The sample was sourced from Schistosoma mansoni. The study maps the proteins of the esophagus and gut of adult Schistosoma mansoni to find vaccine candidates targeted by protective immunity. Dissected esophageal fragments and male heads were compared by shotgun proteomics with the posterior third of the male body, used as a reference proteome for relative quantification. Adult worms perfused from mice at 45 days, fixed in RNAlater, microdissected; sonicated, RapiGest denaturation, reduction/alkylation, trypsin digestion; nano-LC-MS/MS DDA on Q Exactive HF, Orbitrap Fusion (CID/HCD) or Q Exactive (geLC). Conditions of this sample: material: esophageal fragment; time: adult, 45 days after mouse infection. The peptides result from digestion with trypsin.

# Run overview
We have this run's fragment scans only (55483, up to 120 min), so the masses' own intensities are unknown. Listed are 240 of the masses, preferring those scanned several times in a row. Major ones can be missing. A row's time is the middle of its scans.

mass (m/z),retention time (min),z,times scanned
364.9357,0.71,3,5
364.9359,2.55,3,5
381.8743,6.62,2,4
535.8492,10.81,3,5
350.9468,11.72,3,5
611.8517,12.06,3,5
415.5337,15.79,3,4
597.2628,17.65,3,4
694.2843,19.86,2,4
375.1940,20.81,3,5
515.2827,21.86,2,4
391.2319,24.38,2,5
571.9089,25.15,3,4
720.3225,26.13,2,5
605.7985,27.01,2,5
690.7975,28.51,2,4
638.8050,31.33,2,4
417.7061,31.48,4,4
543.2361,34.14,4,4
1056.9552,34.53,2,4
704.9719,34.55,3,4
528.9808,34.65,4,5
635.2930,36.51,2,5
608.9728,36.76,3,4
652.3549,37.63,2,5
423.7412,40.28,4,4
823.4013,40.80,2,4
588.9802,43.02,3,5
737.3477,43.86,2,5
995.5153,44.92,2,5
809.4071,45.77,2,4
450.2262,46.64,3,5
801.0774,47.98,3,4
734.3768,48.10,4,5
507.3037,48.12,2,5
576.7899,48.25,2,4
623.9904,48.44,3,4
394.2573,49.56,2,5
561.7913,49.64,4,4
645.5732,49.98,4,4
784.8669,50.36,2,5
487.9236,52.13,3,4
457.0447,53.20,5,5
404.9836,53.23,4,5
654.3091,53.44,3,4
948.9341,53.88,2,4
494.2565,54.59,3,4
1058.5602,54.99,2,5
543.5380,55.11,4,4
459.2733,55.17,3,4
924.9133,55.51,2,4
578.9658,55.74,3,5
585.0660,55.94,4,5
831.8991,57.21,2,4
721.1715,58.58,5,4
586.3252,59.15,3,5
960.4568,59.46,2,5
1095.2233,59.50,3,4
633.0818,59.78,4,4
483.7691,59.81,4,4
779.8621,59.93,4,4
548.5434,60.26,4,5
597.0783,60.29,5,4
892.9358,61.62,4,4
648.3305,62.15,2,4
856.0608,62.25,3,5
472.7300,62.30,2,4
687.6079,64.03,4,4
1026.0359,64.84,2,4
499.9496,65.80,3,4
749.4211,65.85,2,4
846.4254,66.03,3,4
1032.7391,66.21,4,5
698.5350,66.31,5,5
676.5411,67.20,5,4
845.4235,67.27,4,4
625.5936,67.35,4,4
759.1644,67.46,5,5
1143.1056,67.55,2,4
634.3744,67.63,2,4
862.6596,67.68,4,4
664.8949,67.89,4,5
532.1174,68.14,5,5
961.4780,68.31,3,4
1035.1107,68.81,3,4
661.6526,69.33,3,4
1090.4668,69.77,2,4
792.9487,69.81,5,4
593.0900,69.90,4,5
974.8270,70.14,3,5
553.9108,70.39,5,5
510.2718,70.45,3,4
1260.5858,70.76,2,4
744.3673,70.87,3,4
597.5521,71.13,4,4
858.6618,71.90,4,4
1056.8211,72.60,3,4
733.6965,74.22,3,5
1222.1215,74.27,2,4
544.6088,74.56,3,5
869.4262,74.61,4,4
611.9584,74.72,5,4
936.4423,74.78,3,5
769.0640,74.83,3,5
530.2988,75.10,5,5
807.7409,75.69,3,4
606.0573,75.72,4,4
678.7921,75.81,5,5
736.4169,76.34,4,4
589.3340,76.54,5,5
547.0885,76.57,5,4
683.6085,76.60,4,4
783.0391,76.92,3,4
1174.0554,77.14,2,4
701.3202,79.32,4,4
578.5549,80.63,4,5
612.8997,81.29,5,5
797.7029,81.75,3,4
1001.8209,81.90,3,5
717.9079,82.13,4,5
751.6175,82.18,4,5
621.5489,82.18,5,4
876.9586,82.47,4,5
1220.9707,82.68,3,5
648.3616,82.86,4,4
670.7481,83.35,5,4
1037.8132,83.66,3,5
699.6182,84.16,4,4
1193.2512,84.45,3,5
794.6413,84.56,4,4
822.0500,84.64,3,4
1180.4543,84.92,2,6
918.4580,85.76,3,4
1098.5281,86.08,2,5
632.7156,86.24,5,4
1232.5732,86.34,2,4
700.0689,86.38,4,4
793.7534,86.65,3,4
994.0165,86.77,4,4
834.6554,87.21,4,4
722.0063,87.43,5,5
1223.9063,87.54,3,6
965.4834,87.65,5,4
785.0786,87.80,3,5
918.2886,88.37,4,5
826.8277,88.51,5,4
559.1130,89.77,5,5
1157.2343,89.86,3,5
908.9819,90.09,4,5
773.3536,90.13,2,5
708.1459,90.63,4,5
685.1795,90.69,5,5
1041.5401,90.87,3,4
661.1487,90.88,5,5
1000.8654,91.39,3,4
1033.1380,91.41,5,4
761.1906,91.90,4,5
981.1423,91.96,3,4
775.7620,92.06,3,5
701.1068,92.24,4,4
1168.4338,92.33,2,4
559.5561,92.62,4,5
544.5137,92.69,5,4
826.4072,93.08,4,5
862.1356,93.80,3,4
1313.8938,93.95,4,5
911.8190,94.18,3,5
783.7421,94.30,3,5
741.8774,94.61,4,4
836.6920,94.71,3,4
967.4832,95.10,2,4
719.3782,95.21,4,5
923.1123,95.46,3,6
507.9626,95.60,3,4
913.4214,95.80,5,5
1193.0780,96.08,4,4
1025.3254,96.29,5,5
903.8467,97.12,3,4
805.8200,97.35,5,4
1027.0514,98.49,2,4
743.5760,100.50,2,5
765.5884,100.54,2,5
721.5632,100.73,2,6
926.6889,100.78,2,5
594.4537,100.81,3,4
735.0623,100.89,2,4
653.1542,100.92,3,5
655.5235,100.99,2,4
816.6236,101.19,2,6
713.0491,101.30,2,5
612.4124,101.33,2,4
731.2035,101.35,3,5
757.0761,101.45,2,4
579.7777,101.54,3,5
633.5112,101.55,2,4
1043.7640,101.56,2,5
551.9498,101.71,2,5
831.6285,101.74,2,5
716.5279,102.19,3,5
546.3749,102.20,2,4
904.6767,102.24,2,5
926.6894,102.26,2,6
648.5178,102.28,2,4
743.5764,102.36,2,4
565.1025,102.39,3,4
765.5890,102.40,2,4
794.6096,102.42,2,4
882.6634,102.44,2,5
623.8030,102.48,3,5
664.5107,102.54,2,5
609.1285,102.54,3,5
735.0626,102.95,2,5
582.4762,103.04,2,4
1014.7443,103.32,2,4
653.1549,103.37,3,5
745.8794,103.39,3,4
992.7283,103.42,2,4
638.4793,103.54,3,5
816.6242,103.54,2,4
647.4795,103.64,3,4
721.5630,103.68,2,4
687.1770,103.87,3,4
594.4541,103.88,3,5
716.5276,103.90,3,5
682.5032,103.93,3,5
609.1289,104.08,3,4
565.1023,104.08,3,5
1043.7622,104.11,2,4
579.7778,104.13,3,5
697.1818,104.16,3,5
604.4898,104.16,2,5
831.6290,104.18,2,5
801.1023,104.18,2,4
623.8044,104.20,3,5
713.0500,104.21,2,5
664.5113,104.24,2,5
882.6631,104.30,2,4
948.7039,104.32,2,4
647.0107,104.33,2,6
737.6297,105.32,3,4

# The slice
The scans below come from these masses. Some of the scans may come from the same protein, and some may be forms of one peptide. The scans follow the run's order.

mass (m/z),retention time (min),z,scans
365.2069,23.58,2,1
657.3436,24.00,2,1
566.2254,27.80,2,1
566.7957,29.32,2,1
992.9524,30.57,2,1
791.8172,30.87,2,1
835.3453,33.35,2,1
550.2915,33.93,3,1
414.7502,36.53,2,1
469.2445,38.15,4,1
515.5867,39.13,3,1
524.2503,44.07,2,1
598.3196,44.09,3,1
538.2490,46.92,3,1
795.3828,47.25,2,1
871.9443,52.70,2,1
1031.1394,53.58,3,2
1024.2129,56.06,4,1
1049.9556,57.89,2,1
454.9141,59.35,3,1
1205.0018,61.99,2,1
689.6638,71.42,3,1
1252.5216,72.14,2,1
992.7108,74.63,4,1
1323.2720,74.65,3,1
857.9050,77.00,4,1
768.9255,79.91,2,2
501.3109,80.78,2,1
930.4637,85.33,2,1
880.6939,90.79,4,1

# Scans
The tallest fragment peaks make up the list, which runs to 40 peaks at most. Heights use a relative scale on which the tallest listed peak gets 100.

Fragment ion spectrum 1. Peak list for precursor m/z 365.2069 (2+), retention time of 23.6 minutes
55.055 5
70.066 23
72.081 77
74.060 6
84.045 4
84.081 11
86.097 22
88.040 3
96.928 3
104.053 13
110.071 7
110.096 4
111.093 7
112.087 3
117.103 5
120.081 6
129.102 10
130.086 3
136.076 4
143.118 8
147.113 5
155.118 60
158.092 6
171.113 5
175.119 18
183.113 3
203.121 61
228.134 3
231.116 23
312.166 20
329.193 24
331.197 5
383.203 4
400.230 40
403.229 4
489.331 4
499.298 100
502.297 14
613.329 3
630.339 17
Peak labels: 175.119 is y(1) +R; 329.193 is y(3) +PG; 400.230 is y(4) +A; 499.298 is y(5) +V; 630.339 is y(6) +M; 231.116 is b(2) +VM; 158.092 is y(1)-NH3; 312.166 is y(3)-NH3; 203.121 is a(2); 143.118 is internal VA-CO; 171.113 is internal VA; 70.066 is imm. P; 72.081 is imm. V; 104.053 is imm. M; 112.087 is imm. R-NH3
Best match: VMVAPGR [0.99]

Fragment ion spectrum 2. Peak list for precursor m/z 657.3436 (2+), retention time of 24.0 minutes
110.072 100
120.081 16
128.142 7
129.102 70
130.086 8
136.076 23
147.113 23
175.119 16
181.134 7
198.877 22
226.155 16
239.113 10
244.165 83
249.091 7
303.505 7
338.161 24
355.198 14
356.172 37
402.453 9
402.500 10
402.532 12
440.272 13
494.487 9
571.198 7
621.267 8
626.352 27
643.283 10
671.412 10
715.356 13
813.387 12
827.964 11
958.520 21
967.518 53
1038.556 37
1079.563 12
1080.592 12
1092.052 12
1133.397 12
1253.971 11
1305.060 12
Peak labels: 147.113 is y(1) +K; 244.165 is y(2) +P; 671.412 is y(6); 958.520 is y(9) +TAD; 356.172 is b(3) +AFH; 643.283 is b(6) +TAD; 813.387 is b(8) +GI; 129.102 is y(1)-H2O; 130.086 is y(1)-NH3; 226.155 is y(2)-H2O; 355.198 is y(3)-H2O; 338.161 is b(3)-H2O; 239.113 is internal HT; 110.072 is imm. H; 120.081 is imm. F
Best match: AFHTADGIKEPK [0.90]

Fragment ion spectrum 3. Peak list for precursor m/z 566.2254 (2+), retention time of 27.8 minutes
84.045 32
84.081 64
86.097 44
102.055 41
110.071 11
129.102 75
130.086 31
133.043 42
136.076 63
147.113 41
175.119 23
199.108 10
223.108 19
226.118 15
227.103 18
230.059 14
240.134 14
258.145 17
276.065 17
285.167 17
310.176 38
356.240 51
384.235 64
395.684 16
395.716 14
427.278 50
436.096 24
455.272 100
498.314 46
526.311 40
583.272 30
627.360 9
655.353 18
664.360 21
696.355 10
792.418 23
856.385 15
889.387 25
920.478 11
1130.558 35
Peak labels: 147.113 is y(1) +K; 310.176 is y(2) +Y; 583.272 is y(5) +GTD; 696.355 is y(6) +L; 856.385 is y(7) +C(+57.02); 276.065 is b(2) +C(+57.02)D; 436.096 is b(3) +C(+57.02); 129.102 is y(1)-H2O; 130.086 is y(1)-NH3; 133.043 is a(1); 84.081 is imm. K-NH3; 86.097 is imm. L/I; 136.076 is imm. Y
Best match: C(+57.02)DC(+57.02)LGTDYK [0.99]

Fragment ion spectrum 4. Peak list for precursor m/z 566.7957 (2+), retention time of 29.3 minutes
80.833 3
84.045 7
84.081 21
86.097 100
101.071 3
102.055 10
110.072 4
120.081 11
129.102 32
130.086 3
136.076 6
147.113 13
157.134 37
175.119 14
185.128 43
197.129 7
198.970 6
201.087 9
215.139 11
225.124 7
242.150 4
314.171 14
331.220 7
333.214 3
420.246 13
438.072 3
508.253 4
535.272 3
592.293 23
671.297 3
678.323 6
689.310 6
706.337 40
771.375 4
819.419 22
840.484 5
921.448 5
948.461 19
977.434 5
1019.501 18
Peak labels: 147.113 is y(1) +K; 333.214 is y(3) +SV; 420.246 is y(4) +S; 535.272 is y(5) +D; 592.293 is y(6) +G; 706.337 is y(7) +N; 819.419 is y(8) +L; 948.461 is y(9) +E; 1019.501 is y(10) +A; 185.128 is b(2) +LA; 314.171 is b(3) +E; 129.102 is y(1)-H2O; 130.086 is y(1)-NH3; 689.310 is y(7)-NH3; 157.134 is a(2); 201.087 is internal AE; 84.045 is imm. E-H2O; 84.081 is imm. K-NH3; 86.097 is imm. L/I; 102.055 is imm. E
Best match: LAELNGDSSVK [0.99]

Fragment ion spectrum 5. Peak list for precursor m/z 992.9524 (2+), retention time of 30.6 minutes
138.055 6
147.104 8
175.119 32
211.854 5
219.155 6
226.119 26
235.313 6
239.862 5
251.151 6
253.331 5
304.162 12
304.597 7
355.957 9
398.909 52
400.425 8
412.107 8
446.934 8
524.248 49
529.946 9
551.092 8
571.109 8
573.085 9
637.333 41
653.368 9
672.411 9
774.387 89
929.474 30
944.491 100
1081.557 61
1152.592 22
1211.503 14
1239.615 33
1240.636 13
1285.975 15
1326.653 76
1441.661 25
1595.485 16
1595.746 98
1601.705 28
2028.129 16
Peak labels: 175.119 is y(1) +R; 304.162 is y(2) +E; 524.248 is y(4) +GY; 637.333 is y(5) +I; 774.387 is y(6) +H; 944.491 is y(8) +GI; 1081.557 is y(9) +H; 1152.592 is y(10) +A; 1239.615 is y(11) +S; 1326.653 is y(12) +S; 1441.661 is y(13) +D; 1601.705 is y(14) +C(+57.02); 1211.503 is b(12); 226.119 is internal PQ; 251.151 is internal IH
Best match: TGPQC(+57.02)DSSAHGIHIGYER [0.99]

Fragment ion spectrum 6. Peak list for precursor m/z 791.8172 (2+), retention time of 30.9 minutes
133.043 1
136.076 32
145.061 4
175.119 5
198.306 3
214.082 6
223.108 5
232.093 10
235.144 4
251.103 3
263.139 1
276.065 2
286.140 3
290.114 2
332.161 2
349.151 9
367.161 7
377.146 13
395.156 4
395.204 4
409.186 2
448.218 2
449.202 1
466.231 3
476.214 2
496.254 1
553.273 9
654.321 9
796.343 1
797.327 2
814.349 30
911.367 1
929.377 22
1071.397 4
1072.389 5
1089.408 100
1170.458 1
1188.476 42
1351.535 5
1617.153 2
Peak labels: 175.119 is y(1) +R; 395.204 is y(3) +GY; 496.254 is y(4) +T; 553.273 is y(5) +G; 654.321 is y(6) +T; 814.349 is y(7) +C(+57.02); 929.377 is y(8) +D; 1089.408 is y(9) +C(+57.02); 1188.476 is y(10) +V; 1351.535 is y(11) +Y; 145.061 is b(2) +SG; 232.093 is b(3) +S; 395.156 is b(4) +Y; 796.343 is y(7)-H2O; 797.327 is y(7)-NH3; 911.367 is y(8)-H2O; 1071.397 is y(9)-H2O; 1072.389 is y(9)-NH3; 1170.458 is y(10)-H2O; 214.082 is b(3)-H2O; 377.146 is b(4)-H2O; 476.214 is b(5)-H2O; 367.161 is a(4); 223.108 is internal SY-CO; 235.144 is internal YV-CO; 251.103 is internal SY; 263.139 is internal YV; 276.065 is internal C(+57.02)D; 133.043 is imm. C(cam); 136.076 is imm. Y
Best match: SGSYVC(+57.02)DC(+57.02)TGTGYR [0.99]

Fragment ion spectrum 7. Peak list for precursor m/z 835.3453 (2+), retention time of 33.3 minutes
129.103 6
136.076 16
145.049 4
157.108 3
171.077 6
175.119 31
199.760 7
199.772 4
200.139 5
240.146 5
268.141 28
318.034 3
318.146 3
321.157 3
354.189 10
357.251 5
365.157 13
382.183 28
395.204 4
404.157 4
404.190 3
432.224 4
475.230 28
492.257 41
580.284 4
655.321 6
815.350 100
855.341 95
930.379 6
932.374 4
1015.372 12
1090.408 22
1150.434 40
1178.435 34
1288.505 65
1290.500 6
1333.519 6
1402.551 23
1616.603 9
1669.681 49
Peak labels: 175.119 is y(1) +R; 395.204 is y(3) +GY; 492.257 is y(4) +P; 655.321 is y(5) +Y; 815.350 is y(6) +C(+57.02); 930.379 is y(7) +D; 1090.408 is y(8) +C(+57.02); 1288.505 is y(10) +PT; 1402.551 is y(11) +N; 268.141 is b(2) +(-17.03)-QR; 382.183 is b(3) +N; 580.284 is b(5) +PT; 855.341 is b(7) +C(+57.02)D; 1015.372 is b(8) +C(+57.02); 1178.435 is b(9) +Y; 157.108 is y(1)-H2O; 321.157 is y(2)-NH3; 475.230 is y(4)-NH3; 365.157 is b(3)-NH3; 240.146 is a(2); 354.189 is a(3); 1150.434 is a(9); 1669.681 is parent; 318.146 is internal YPG; 136.076 is imm. Y
Best match: (-17.03)-QRNPTC(+57.02)DC(+57.02)YPGYR [0.99]

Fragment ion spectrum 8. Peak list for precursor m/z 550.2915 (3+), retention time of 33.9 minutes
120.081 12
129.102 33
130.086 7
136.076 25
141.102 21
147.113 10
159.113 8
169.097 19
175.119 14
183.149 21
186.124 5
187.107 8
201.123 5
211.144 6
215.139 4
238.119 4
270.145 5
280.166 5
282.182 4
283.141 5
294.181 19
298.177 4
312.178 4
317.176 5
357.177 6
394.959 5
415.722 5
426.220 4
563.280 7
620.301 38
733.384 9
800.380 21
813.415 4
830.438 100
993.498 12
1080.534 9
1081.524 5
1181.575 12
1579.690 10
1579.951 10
Peak labels: 175.119 is y(1) +R; 312.178 is y(2) +H; 426.220 is y(3) +N; 563.280 is y(4) +H; 620.301 is y(5) +G; 733.384 is y(6) +I; 830.438 is y(7) +P; 415.722 is y(7) 2+; 993.498 is y(8) +Y; 1080.534 is y(9) +S; 1181.575 is y(10) +T; 169.097 is b(2) +AP; 282.182 is b(3) +L; 813.415 is y(7)-NH3; 141.102 is a(2); 159.113 is internal SV-CO; 183.149 is internal PL-CO; 187.107 is internal SV; 201.123 is internal LS; 211.144 is internal PL; 280.166 is internal PLS-H2O; 298.177 is internal PLS; 136.076 is imm. Y
Best match: APLSVTSYPIGHNHR [0.99]

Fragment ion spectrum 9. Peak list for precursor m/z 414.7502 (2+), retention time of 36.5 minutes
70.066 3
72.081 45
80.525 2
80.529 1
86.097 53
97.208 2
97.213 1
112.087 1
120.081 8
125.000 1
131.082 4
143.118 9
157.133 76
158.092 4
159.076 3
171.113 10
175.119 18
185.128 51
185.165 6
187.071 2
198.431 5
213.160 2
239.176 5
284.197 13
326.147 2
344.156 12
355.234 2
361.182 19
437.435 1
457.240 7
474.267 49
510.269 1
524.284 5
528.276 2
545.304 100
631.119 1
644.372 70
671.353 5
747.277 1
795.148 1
Peak labels: 175.119 is y(1) +R; 361.182 is y(3) +GE; 474.267 is y(4) +L; 545.304 is y(5) +A; 644.372 is y(6) +V; 185.128 is b(2) +AL; 284.197 is b(3) +V; 355.234 is b(4) +A; 158.092 is y(1)-NH3; 344.156 is y(3)-NH3; 457.240 is y(4)-NH3; 528.276 is y(5)-NH3; 157.133 is a(2); 143.118 is internal VA-CO; 159.076 is internal GE-CO; 171.113 is internal VA; 185.165 is internal LV-CO; 187.071 is internal GE; 213.160 is internal LV; 72.081 is imm. V; 86.097 is imm. L/I; 112.087 is imm. R-NH3
Best match: ALVALGER [0.99]

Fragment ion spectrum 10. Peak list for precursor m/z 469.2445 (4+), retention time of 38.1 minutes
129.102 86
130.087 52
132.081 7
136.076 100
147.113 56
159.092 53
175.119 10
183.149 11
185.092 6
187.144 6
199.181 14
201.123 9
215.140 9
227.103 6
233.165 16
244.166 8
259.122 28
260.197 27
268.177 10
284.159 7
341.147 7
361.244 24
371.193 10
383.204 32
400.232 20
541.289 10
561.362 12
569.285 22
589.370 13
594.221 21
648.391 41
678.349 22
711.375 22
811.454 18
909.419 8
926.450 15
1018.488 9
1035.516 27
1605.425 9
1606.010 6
Peak labels: 147.113 is y(1) +K; 260.197 is y(2) +L; 361.244 is y(3) +T; 561.362 is y(5) +SL; 648.391 is y(6) +S; 811.454 is y(7) +Y; 400.232 is b(3) +KRD; 926.450 is b(7); 129.102 is y(1)-H2O; 130.087 is y(1)-NH3; 268.177 is b(2)-NH3; 383.204 is b(3)-NH3; 569.285 is b(4)-NH3; 909.419 is b(7)-NH3; 187.144 is internal LT-CO; 201.123 is internal SL; 215.140 is internal LT; 227.103 is internal PE; 341.147 is internal PEN; 136.076 is imm. Y; 159.092 is imm. W
Best match: KRDWPENHYSSLTLK [0.99]

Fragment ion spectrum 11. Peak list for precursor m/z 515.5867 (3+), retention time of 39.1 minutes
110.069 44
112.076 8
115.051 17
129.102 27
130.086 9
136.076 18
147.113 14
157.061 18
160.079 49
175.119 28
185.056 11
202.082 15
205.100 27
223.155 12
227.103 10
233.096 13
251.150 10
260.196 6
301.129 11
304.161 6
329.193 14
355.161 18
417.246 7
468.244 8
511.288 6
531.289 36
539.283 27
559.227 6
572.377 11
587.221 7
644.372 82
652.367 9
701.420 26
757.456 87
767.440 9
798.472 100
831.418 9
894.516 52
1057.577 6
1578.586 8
Peak labels: 175.119 is y(1) +R; 304.161 is y(2) +E; 417.246 is y(3) +I; 531.289 is y(4) +N; 644.372 is y(5) +I; 757.456 is y(6) +I; 894.516 is y(7) +H; 1057.577 is y(8) +Y; 202.082 is b(2) +SN; 185.056 is b(2)-NH3; 223.155 is internal HI-CO; 251.150 is internal HI; 301.129 is internal YH; 110.069 is imm. H; 136.076 is imm. Y
Best match: SNDGNYHIINIER [0.99]

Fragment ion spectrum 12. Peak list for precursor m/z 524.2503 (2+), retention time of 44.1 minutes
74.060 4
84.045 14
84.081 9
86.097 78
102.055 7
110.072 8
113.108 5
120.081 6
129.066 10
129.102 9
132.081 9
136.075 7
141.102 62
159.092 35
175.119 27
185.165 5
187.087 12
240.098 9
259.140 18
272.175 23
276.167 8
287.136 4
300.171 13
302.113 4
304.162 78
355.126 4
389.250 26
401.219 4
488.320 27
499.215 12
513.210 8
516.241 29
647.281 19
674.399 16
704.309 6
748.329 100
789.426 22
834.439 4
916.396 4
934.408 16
Peak labels: 175.119 is y(1) +R; 304.162 is y(2) +E; 516.241 is y(4) +PD; 647.281 is y(5) +M; 748.329 is y(6) +T; 934.408 is y(7) +W; 300.171 is b(2) +IW; 401.219 is b(3) +T; 287.136 is y(2)-NH3; 499.215 is y(4)-NH3; 916.396 is y(7)-H2O; 272.175 is a(2); 74.060 is imm. T; 84.045 is imm. E-H2O; 86.097 is imm. L/I; 102.055 is imm. E; 159.092 is imm. W
Best match: IWTMPDER [0.99]

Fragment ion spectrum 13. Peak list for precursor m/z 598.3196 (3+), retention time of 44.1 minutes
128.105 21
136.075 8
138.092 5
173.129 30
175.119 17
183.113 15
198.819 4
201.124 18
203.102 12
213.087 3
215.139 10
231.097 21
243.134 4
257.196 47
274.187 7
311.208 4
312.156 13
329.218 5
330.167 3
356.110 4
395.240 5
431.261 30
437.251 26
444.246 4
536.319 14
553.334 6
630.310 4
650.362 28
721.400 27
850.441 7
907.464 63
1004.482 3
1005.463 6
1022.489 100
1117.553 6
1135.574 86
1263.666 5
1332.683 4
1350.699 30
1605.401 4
Peak labels: 175.119 is y(1) +R; 274.187 is y(2) +V; 437.251 is y(3) +Y; 536.319 is y(4) +V; 650.362 is y(5) +N; 721.400 is y(6) +A; 850.441 is y(7) +E; 907.464 is y(8) +G; 1022.489 is y(9) +D; 1135.574 is y(10) +L; 1263.666 is y(11) +K; 1350.699 is y(12) +S; 201.124 is b(2) +VT; 330.167 is b(3) +E; 1004.482 is y(9)-H2O; 1005.463 is y(9)-NH3; 1117.553 is y(10)-H2O; 1332.683 is y(12)-H2O; 183.113 is b(2)-H2O; 312.156 is b(3)-H2O; 173.129 is a(2); 203.102 is internal TE-CO; 213.087 is internal TE-H2O; 215.139 is internal EI-CO; 231.097 is internal TE; 243.134 is internal EI; 311.208 is internal ISK-H2O; 329.218 is internal ISK; 444.246 is internal SKLD; 136.075 is imm. Y
Best match: VTEISKLDGEANVYVR [0.99]

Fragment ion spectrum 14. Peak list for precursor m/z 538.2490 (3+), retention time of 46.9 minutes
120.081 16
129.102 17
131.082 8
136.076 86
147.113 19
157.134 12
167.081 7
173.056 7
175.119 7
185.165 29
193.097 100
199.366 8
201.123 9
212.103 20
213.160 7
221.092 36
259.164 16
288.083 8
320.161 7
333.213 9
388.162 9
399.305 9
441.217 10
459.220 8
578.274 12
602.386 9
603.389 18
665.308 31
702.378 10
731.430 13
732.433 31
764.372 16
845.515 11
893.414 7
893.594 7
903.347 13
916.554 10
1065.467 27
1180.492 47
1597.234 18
Peak labels: 147.113 is y(1) +K; 441.217 is y(3) +YM; 578.274 is y(4) +H; 665.308 is y(5) +S; 764.372 is y(6) +V; 893.414 is y(7) +E; 1065.467 is y(9) +GD; 1180.492 is y(10) +D; 221.092 is b(2) +GY; 320.161 is b(3) +V; 129.102 is y(1)-H2O; 193.097 is a(2); 173.056 is internal DG; 185.165 is internal VI-CO; 213.160 is internal VI; 288.083 is internal DGD; 388.162 is internal SHY; 136.076 is imm. Y
Best match: GYVIDGDEVSHYMK [0.99]

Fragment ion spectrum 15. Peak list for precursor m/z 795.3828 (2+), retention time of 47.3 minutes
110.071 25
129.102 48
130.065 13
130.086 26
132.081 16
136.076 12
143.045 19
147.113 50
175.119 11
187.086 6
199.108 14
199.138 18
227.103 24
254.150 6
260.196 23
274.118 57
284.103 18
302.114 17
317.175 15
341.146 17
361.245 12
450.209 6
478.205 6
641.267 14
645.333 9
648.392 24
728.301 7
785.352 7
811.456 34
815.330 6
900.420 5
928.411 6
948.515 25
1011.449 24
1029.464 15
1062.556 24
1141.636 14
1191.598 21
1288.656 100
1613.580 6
Relative to scan 10, this peptide measures about 284.20 Da lighter. Shared peaks include that scan's y(1), y(2), y(3), y(6) and y(7).
Peak labels: 147.113 is y(1) +K; 260.196 is y(2) +L; 361.245 is y(3) +T; 648.392 is y(6) +SSL; 811.456 is y(7) +Y; 948.515 is y(8) +H; 1062.556 is y(9) +N; 1191.598 is y(10) +E; 1288.656 is y(11) +P; 302.114 is b(2) +DW; 129.102 is y(1)-H2O; 130.086 is y(1)-NH3; 284.103 is b(2)-H2O; 274.118 is a(2); 199.108 is internal PE-CO; 227.103 is internal PE; 341.146 is internal PEN; 478.205 is internal PENH; 641.267 is internal PENHY; 728.301 is internal PENHYS; 110.071 is imm. H; 136.076 is imm. Y
Best match: DWPENHYSSLTLK [0.99]

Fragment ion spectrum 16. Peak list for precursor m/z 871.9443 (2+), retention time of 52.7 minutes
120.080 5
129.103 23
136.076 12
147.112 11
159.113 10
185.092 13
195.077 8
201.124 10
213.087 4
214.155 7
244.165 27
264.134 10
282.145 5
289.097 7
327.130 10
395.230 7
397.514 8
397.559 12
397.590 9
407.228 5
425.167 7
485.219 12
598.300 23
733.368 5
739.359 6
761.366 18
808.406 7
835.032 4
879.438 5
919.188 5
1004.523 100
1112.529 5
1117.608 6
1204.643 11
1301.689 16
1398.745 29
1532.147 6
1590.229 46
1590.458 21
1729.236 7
Peak labels: 147.112 is y(1) +K; 244.165 is y(2) +P; 407.228 is y(3) +Y; 808.406 is y(6) +C(+57.02)QL; 1004.523 is y(8) +PV; 1117.608 is y(9) +I; 1204.643 is y(10) +S; 1301.689 is y(11) +P; 1398.745 is y(12) +P; 739.359 is b(7); 129.103 is y(1)-H2O; 213.087 is b(2)-NH3; 327.130 is b(3)-H2O; 425.167 is b(4)-NH3; 185.092 is internal PS; 201.124 is internal SI; 264.134 is internal PPS-H2O; 282.145 is internal PPS; 289.097 is internal C(+57.02)Q; 395.230 is internal PPSI; 485.219 is internal PVC(+57.02)Q; 598.300 is internal PVC(+57.02)QL; 761.366 is internal PVC(+57.02)QLY; 136.076 is imm. Y
Best match: QTDPPSIPVC(+57.02)QLYPK [0.99]

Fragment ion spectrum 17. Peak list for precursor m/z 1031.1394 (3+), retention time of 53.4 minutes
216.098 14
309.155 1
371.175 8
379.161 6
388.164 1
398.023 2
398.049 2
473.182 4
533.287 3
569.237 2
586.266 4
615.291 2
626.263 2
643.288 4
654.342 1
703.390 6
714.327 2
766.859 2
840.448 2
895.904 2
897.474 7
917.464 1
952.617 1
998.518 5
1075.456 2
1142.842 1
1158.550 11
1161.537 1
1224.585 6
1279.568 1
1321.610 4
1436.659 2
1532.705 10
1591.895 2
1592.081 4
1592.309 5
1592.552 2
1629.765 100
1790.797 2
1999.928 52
Peak labels: 533.287 is y(4); 703.390 is y(6) +GI; 840.448 is y(7) +H; 897.474 is y(8) +G; 998.518 is y(9) +T; 1158.550 is y(10) +C(+57.02); 1321.610 is y(11) +Y; 1532.705 is y(13) +PN; 766.859 is y(13) 2+; 1629.765 is y(14) +P; 1999.928 is y(17) +PLC(+57.02); 216.098 is b(2) +TN; 379.161 is b(3) +Y; 586.266 is b(6)-H2O; 1075.456 is b(10)-NH3; 309.155 is internal PPN; 371.175 is internal PLC(+57.02); 388.164 is internal C(+57.02)NI; 473.182 is internal PTC(+57.02)N
Best match: TNYAGPTC(+57.02)NIPLC(+57.02)PPNYC(+57.02)TGHGIC(+57.02)VVR [0.90]

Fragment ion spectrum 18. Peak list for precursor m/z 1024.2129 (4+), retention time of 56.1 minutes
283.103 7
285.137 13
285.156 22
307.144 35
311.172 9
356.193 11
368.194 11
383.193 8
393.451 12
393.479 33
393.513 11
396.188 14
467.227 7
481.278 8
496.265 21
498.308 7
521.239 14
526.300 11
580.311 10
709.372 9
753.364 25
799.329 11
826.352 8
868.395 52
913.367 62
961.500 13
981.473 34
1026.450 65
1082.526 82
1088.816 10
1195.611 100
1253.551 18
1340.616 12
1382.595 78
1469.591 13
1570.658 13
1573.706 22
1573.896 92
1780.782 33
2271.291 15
Peak labels: 307.144 is y(2) +C(+57.02)K; 521.239 is y(4) +DV; 799.329 is y(6) +YD; 913.367 is y(7) +N; 1026.450 is y(8) +L; 1340.616 is y(11) +NTV; 1780.782 is y(16); 285.156 is b(3) +GLN; 356.193 is b(4) +A; 526.300 is b(6) +GL; 396.188 is b(5)-NH3; 580.311 is b(7)-NH3
Best match: GLNAGLAFPTGC(+57.02)SINHC(+57.02)AAHYTPNGGDNTVLNYDDVC(+57.02)K [0.90]

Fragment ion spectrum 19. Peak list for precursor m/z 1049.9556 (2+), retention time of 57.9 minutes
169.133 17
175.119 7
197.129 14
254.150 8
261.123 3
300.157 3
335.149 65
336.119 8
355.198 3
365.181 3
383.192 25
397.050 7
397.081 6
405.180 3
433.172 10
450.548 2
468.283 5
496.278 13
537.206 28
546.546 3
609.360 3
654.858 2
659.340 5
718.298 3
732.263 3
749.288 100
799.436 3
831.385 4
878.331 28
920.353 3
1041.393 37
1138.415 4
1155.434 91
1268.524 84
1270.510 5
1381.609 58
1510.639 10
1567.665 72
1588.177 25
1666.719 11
Peak labels: 175.119 is y(1) +R; 335.149 is y(2) +C(+57.02); 537.206 is y(4) +SD; 749.288 is y(6) +PD; 878.331 is y(7) +E; 1041.393 is y(8) +Y; 1155.434 is y(9) +N; 1268.524 is y(10) +I; 1381.609 is y(11) +I; 1510.639 is y(12) +E; 1567.665 is y(13) +G; 1666.719 is y(14) +V; 336.119 is b(3) +GDY; 433.172 is b(4) +P; 718.298 is b(7) +VGE; 831.385 is b(8) +I; 732.263 is y(6)-NH3; 1138.415 is y(9)-NH3; 169.133 is internal PV-CO; 197.129 is internal PV; 254.150 is internal PVG; 261.123 is internal YP; 300.157 is internal GEI; 383.192 is internal PVGE; 496.278 is internal PVGEI; 609.360 is internal PVGEII
Best match: GDYPVGEIINYEPDSDC(+57.02)R [0.99]

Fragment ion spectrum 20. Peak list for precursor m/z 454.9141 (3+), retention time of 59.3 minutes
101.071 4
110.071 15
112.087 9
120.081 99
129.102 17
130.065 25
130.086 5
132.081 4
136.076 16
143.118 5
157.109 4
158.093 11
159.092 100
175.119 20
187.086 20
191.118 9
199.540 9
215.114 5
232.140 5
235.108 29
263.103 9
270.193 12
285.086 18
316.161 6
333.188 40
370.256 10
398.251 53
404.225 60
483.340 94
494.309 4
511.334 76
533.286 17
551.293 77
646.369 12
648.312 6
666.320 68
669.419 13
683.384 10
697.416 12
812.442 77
Peak labels: 175.119 is y(1) +R; 232.140 is y(2) +G; 333.188 is y(3) +T; 404.225 is y(4) +A; 551.293 is y(5) +F; 666.320 is y(6) +D; 270.193 is b(2) +RL; 398.251 is b(3) +Q; 511.334 is b(4) +L; 697.416 is b(5) +W; 812.442 is b(6) +D; 157.109 is y(1)-H2O; 158.093 is y(1)-NH3; 215.114 is y(2)-NH3; 316.161 is y(3)-NH3; 533.286 is y(5)-H2O; 648.312 is y(6)-H2O; 191.118 is b(3)-NH3 2+; 494.309 is b(4)-NH3; 370.256 is a(3); 483.340 is a(4); 669.419 is a(5); 235.108 is internal DF-CO; 263.103 is internal DF; 101.071 is imm. Q; 112.087 is imm. R-NH3; 120.081 is imm. F; 159.092 is imm. W
Best match: RLQLWDFATGR [0.99]

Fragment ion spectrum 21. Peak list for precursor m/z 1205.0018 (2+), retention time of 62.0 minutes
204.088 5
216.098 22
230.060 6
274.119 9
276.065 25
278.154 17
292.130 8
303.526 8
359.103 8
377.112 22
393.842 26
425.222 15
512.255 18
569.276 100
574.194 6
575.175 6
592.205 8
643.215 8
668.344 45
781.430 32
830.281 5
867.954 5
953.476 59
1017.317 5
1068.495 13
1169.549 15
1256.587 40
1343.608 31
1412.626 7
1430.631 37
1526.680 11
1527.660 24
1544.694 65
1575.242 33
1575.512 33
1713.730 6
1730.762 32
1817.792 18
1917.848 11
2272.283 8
Peak labels: 278.154 is y(2) +MK; 425.222 is y(3) +F; 512.255 is y(4) +S; 569.276 is y(5) +G; 668.344 is y(6) +V; 781.430 is y(7) +L; 953.476 is y(9) +GD; 1068.495 is y(10) +D; 1169.549 is y(11) +T; 1256.587 is y(12) +S; 1343.608 is y(13) +S; 1430.631 is y(14) +S; 1544.694 is y(15) +N; 1730.762 is y(16) +W; 1817.792 is y(17) +S; 276.065 is b(2) +C(+57.02)D; 377.112 is b(3) +T; 592.205 is b(5) +NT; 1412.626 is y(14)-H2O; 1526.680 is y(15)-H2O; 1527.660 is y(15)-NH3; 1713.730 is y(16)-NH3; 359.103 is b(3)-H2O; 574.194 is b(5)-H2O; 575.175 is b(5)-NH3; 216.098 is internal TN; 274.119 is internal SW; 292.130 is internal GSF
Best match: C(+57.02)DTNTSWNSSSTDGDLVGSFMK [0.99]

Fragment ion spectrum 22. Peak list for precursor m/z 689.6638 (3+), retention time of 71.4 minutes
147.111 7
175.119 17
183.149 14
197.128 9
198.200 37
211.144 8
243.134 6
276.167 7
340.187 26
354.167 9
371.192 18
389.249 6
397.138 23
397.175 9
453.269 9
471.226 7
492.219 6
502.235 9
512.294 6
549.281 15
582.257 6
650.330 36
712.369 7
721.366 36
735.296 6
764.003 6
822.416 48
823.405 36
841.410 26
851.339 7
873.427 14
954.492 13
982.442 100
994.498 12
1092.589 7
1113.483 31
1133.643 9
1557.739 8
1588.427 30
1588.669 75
Peak labels: 175.119 is y(1) +R; 276.167 is y(2) +T; 389.249 is y(3) +I; 549.281 is y(4) +C(+57.02); 650.330 is y(5) +T; 721.366 is y(6) +A; 822.416 is y(7) +T; 982.442 is y(8) +C(+57.02); 1113.483 is y(9) +M; 371.192 is b(3) +QLE; 502.235 is b(4) +M; 712.369 is b(6) +PI; 841.410 is b(7) +E; 954.492 is b(8) +I; 354.167 is b(3)-NH3; 582.257 is b(5)-NH3; 823.405 is b(7)-H2O; 183.149 is internal PI-CO; 211.144 is internal PI; 243.134 is internal LE; 340.187 is internal PIE; 453.269 is internal PIEI; 471.226 is internal LEMP
Best match: QLEMPIEIMC(+57.02)TATC(+57.02)ITR [0.99]

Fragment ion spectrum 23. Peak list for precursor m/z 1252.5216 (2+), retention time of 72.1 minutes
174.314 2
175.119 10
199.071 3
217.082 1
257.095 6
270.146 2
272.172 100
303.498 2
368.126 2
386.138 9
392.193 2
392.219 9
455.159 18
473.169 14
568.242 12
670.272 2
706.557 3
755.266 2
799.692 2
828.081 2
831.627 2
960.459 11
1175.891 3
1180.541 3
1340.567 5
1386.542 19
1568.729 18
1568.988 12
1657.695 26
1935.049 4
Peak labels: 175.119 is y(1) +R; 272.172 is y(2) +P; 960.459 is y(9); 1180.541 is y(11) +GY; 1340.567 is y(12) +C(+57.02); 1657.695 is y(15) +PGY; 257.095 is b(2) +C(+39.99)L; 386.138 is b(3) +E; 473.169 is b(4) +S; 368.126 is b(3)-H2O; 455.159 is b(4)-H2O; 568.242 is b(5)-H2O; 199.071 is internal ES-H2O; 217.082 is internal ES
Best match: C(+39.99)LESIC(+57.02)TPGYC(+57.02)GYGGVC(+57.02)TVDPR [0.40]

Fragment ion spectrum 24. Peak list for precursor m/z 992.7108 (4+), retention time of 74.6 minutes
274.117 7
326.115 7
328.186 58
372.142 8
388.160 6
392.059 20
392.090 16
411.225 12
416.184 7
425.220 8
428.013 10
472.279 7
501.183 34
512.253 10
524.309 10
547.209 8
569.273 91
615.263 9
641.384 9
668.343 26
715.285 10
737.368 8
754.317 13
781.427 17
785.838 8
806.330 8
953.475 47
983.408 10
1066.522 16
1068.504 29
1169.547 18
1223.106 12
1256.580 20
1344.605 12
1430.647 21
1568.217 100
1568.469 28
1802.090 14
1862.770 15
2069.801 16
Relative to scan 21, this peptide measures about 1558.83 Da heavier. Recurring here: that scan's y(5), y(6), y(7), y(9), y(10), y(11), y(12) and y(14).
Peak labels: 425.220 is y(3) +FMK; 512.253 is y(4) +S; 569.273 is y(5) +G; 668.343 is y(6) +V; 781.427 is y(7) +L; 953.475 is y(9) +GD; 1068.504 is y(10) +D; 1169.547 is y(11) +T; 1256.580 is y(12) +S; 1430.647 is y(14) +SS; 328.186 is b(3) +VEV; 641.384 is b(6) +ISL; 274.117 is internal SW; 388.160 is internal SWN
Best match: VEVISLIDEYGVNKC(+57.02)DTNTSWNSSSTDGDLVGSFMK [0.90]

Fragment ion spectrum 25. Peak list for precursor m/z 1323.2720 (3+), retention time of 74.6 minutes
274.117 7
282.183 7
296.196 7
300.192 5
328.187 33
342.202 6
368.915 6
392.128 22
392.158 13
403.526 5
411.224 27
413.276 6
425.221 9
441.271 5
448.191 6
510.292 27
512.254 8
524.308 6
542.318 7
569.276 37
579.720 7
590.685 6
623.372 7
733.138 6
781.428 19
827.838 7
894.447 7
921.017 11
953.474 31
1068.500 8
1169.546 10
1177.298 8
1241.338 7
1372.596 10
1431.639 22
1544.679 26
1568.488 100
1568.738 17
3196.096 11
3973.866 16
Same neutral mass as scan 24, in a different charge state and at about the same time. The peaks in common include scan 24's b(3), y(3), y(4), y(5), y(7), y(9), y(10) and y(11).
Peak labels: 425.221 is y(3) +FMK; 512.254 is y(4) +S; 569.276 is y(5) +G; 781.428 is y(7) +LV; 953.474 is y(9) +GD; 1068.500 is y(10) +D; 1169.546 is y(11) +T; 1544.679 is y(15); 328.187 is b(3) +VEV; 441.271 is b(4) +I; 510.292 is b(5)-H2O; 623.372 is b(6)-H2O; 300.192 is a(3); 413.276 is a(4); 342.202 is internal EVI
Best match: VEVISLIDEYGVNKC(+57.02)DTNTSWNSSSTDGDLVGSFMK [0.90]

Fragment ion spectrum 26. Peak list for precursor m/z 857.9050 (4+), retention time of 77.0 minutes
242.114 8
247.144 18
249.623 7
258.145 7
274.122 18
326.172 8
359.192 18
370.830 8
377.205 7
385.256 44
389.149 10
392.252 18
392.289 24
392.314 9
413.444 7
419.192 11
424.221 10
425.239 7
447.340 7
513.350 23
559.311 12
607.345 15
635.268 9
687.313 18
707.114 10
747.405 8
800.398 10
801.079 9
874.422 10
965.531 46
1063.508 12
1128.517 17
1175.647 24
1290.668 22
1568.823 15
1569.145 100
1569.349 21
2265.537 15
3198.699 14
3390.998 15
Peak labels: 385.256 is y(3) +PIR; 513.350 is y(4) +K; 1175.647 is y(10); 1290.668 is y(11) +D; 274.122 is b(2) +LC(+57.02); 389.149 is b(3) +D; 687.313 is b(7); 800.398 is b(8) +I
Best match: LC(+57.02)DVGAAIQETMESYEVELDGNTYQVKPIR [0.90]

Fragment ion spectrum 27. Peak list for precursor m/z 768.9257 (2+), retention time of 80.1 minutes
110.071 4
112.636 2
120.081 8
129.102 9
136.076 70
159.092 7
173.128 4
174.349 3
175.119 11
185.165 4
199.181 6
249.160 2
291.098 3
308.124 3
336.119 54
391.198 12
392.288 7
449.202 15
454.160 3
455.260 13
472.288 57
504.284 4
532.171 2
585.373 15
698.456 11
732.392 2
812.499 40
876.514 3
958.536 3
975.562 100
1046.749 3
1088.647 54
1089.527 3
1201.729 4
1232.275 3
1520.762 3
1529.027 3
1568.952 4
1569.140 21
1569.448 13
Peak labels: 175.119 is y(1) +R; 472.288 is y(4) +PSI; 585.373 is y(5) +I; 698.456 is y(6) +L; 812.499 is y(7) +N; 975.562 is y(8) +Y; 1088.647 is y(9) +I; 1201.729 is y(10) +L; 336.119 is b(3) +DGY; 449.202 is b(4) +L; 455.260 is y(4)-NH3; 958.536 is y(8)-NH3; 308.124 is a(3); 391.198 is internal IYN; 504.284 is internal LIYN; 136.076 is imm. Y
Best match: DGYLIYNLIPSIR [0.99]

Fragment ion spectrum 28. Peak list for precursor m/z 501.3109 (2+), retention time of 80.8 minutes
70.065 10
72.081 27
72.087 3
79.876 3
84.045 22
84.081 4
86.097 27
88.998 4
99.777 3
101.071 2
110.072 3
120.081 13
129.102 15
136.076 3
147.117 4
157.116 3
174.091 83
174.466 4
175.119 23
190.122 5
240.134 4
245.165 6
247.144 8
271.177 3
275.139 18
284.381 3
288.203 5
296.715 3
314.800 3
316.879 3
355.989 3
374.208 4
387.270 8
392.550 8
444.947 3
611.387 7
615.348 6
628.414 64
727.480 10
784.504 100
Peak labels: 175.119 is y(1) +R; 288.203 is y(2) +L; 387.270 is y(3) +V; 628.414 is y(5) +LQ; 374.208 is b(3) +LIM(+15.99); 615.348 is b(5) +LQ; 271.177 is y(2)-NH3; 611.387 is y(5)-NH3; 72.081 is imm. V; 84.045 is imm. Q-NH3; 86.097 is imm. L/I; 101.071 is imm. Q
Best match: LIM(+15.99)LQVLR [0.95]

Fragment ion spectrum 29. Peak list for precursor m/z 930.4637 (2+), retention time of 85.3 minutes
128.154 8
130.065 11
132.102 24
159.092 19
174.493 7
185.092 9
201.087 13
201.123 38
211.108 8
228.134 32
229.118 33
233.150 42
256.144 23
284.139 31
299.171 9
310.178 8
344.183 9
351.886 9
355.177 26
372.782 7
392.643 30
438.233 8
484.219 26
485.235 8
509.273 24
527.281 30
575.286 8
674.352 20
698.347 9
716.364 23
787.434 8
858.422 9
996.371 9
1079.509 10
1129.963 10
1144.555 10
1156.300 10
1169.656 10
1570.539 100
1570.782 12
Peak labels: 132.102 is y(1) +L; 233.150 is y(2) +T; 716.364 is y(6); 229.118 is b(2) +EV; 527.281 is b(5) +VQA; 674.352 is b(6) +F; 787.434 is b(7) +L; 1144.555 is b(10) +NEN; 344.183 is y(3)-H2O; 698.347 is y(6)-H2O; 211.108 is b(2)-H2O; 310.178 is b(3)-H2O; 438.233 is b(4)-H2O; 509.273 is b(5)-H2O; 201.123 is a(2); 201.087 is internal AE; 228.134 is internal VQ; 256.144 is internal PW-CO; 284.139 is internal PW; 299.171 is internal VQA; 355.177 is internal PWA; 484.219 is internal PWAE; 159.092 is imm. W
Best match: EVVQAFLNENPWAETL [0.90]

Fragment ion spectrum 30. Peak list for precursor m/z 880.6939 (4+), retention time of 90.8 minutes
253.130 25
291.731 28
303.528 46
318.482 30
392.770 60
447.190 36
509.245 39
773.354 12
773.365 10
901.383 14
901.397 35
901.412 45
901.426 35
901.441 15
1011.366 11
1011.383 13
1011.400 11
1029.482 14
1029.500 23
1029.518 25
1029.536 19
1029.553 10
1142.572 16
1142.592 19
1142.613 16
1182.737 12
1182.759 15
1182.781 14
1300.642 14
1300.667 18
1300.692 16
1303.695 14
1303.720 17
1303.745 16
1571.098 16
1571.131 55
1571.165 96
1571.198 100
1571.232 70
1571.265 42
Peak labels: 509.245 is y(5); 773.354 is y(7) +TY; 901.412 is y(8) +Q; 1029.518 is y(9) +K; 1142.592 is y(10) +L; 1300.667 is y(12) +SA
Best match: DVPAYDLENTRDGWLTIFLSALKQTYGYGGR [0.60]

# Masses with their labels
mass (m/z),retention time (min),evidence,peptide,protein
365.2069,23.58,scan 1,VMVAPGR,Cell polarity protein (A0A5K4ELY6)
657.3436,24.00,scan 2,AFHTADGIKEPK,Aha1_N domain-containing protein (G4V7D8)
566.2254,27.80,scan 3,C(+57.02)DC(+57.02)LGTDYK,Cell polarity protein (A0A5K4ELY6)
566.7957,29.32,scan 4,LAELNGDSSVK,Methionine aminopeptidase 2 (G4VD99)
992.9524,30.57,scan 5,TGPQC(+57.02)DSSAHGIHIGYER,Cell polarity protein (A0A5K4ELY6)
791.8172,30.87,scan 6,SGSYVC(+57.02)DC(+57.02)TGTGYR,Cell polarity protein (A0A5K4ELY6)
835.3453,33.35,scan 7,(-17.03)-QRNPTC(+57.02)DC(+57.02)YPGYR,Cell polarity protein (A0A5K4ELY6)
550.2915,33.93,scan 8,APLSVTSYPIGHNHR,Cell polarity protein (A0A5K4ELY6)
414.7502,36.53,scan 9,ALVALGER,Cell polarity protein (A0A5K4ELY6)
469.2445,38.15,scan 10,KRDWPENHYSSLTLK,Aha1_N domain-containing protein (G4V7D8)
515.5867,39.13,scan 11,SNDGNYHIINIER,Cell polarity protein (A0A5K4ELY6)
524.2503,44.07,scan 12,IWTMPDER,Cell polarity protein (A0A5K4ELY6)
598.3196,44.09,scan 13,VTEISKLDGEANVYVR,Aha1_N domain-containing protein (G4V7D8)
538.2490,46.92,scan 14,GYVIDGDEVSHYMK,Methionine aminopeptidase 2 (G4VD99)
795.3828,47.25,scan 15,DWPENHYSSLTLK,Aha1_N domain-containing protein (G4V7D8)
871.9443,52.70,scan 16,QTDPPSIPVC(+57.02)QLYPK,Methionine aminopeptidase 2 (G4VD99)
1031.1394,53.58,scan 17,TNYAGPTC(+57.02)NIPLC(+57.02)PPNYC(+57.02)TGHGIC(+57.02)VVR,Cell polarity protein (A0A5K4ELY6)
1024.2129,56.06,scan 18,GLNAGLAFPTGC(+57.02)SINHC(+57.02)AAHYTPNGGDNTVLNYDDVC(+57.02)K,Methionine aminopeptidase 2 (G4VD99)
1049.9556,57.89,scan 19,GDYPVGEIINYEPDSDC(+57.02)R,Methionine aminopeptidase 2 (G4VD99)
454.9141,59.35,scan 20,RLQLWDFATGR,Cell polarity protein (A0A5K4ELY6)
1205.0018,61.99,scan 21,C(+57.02)DTNTSWNSSSTDGDLVGSFMK,Aha1_N domain-containing protein (G4V7D8)
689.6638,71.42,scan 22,QLEMPIEIMC(+57.02)TATC(+57.02)ITR,Cell polarity protein (A0A5K4ELY6)
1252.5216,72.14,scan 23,C(+39.99)LESIC(+57.02)TPGYC(+57.02)GYGGVC(+57.02)TVDPR (only a guess),"Cell polarity protein (A0A5K4ELY6), if the peptide is right"
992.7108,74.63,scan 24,VEVISLIDEYGVNKC(+57.02)DTNTSWNSSSTDGDLVGSFMK,Aha1_N domain-containing protein (G4V7D8)
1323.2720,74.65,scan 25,VEVISLIDEYGVNKC(+57.02)DTNTSWNSSSTDGDLVGSFMK,Aha1_N domain-containing protein (G4V7D8)
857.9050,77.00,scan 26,LC(+57.02)DVGAAIQETMESYEVELDGNTYQVKPIR,Methionine aminopeptidase 2 (G4VD99)
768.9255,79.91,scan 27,DGYLIYNLIPSIR,Cell polarity protein (A0A5K4ELY6)
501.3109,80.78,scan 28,LIM(+15.99)LQVLR,Cell polarity protein (A0A5K4ELY6)
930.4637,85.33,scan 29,EVVQAFLNENPWAETL,E3 ubiquitin-protein ligase CHIP (A0A3Q0KS20)
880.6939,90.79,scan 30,DVPAYDLENTRDGWLTIFLSALKQTYGYGGR (uncertain),"Aha1_N domain-containing protein (G4V7D8), if the peptide is right"

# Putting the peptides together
- Scans 1, 3, 5, 6, 7, 8, 9, 11, 12, 17, 20, 22, 27 and 28: 14 peptides of Cell polarity protein (A0A5K4ELY6). These scans cover residues 1458-1497, 1564-1572, 1597-1610, 1649-1679, 1734-1746, 2040-2046, 2247-2261, 2378-2405, 2577-2584, 2648-2655 and 2661-2668 of its 2704 residues. Scan 23 may belong here too.
- Scans 2, 10, 13, 15, 21, 24 and 25: 6 peptides of Aha1_N domain-containing protein (G4V7D8). These scans cover residues 58-73, 106-141, 196-207 and 281-295 of its 343 residues. Scan 30 may belong here too.
- Scans 4, 14, 16, 18, 19 and 26: 6 peptides of Methionine aminopeptidase 2 (G4VD99). These scans cover residues 25-35, 97-129, 197-234, 282-311 and 357-370 of its 463 residues.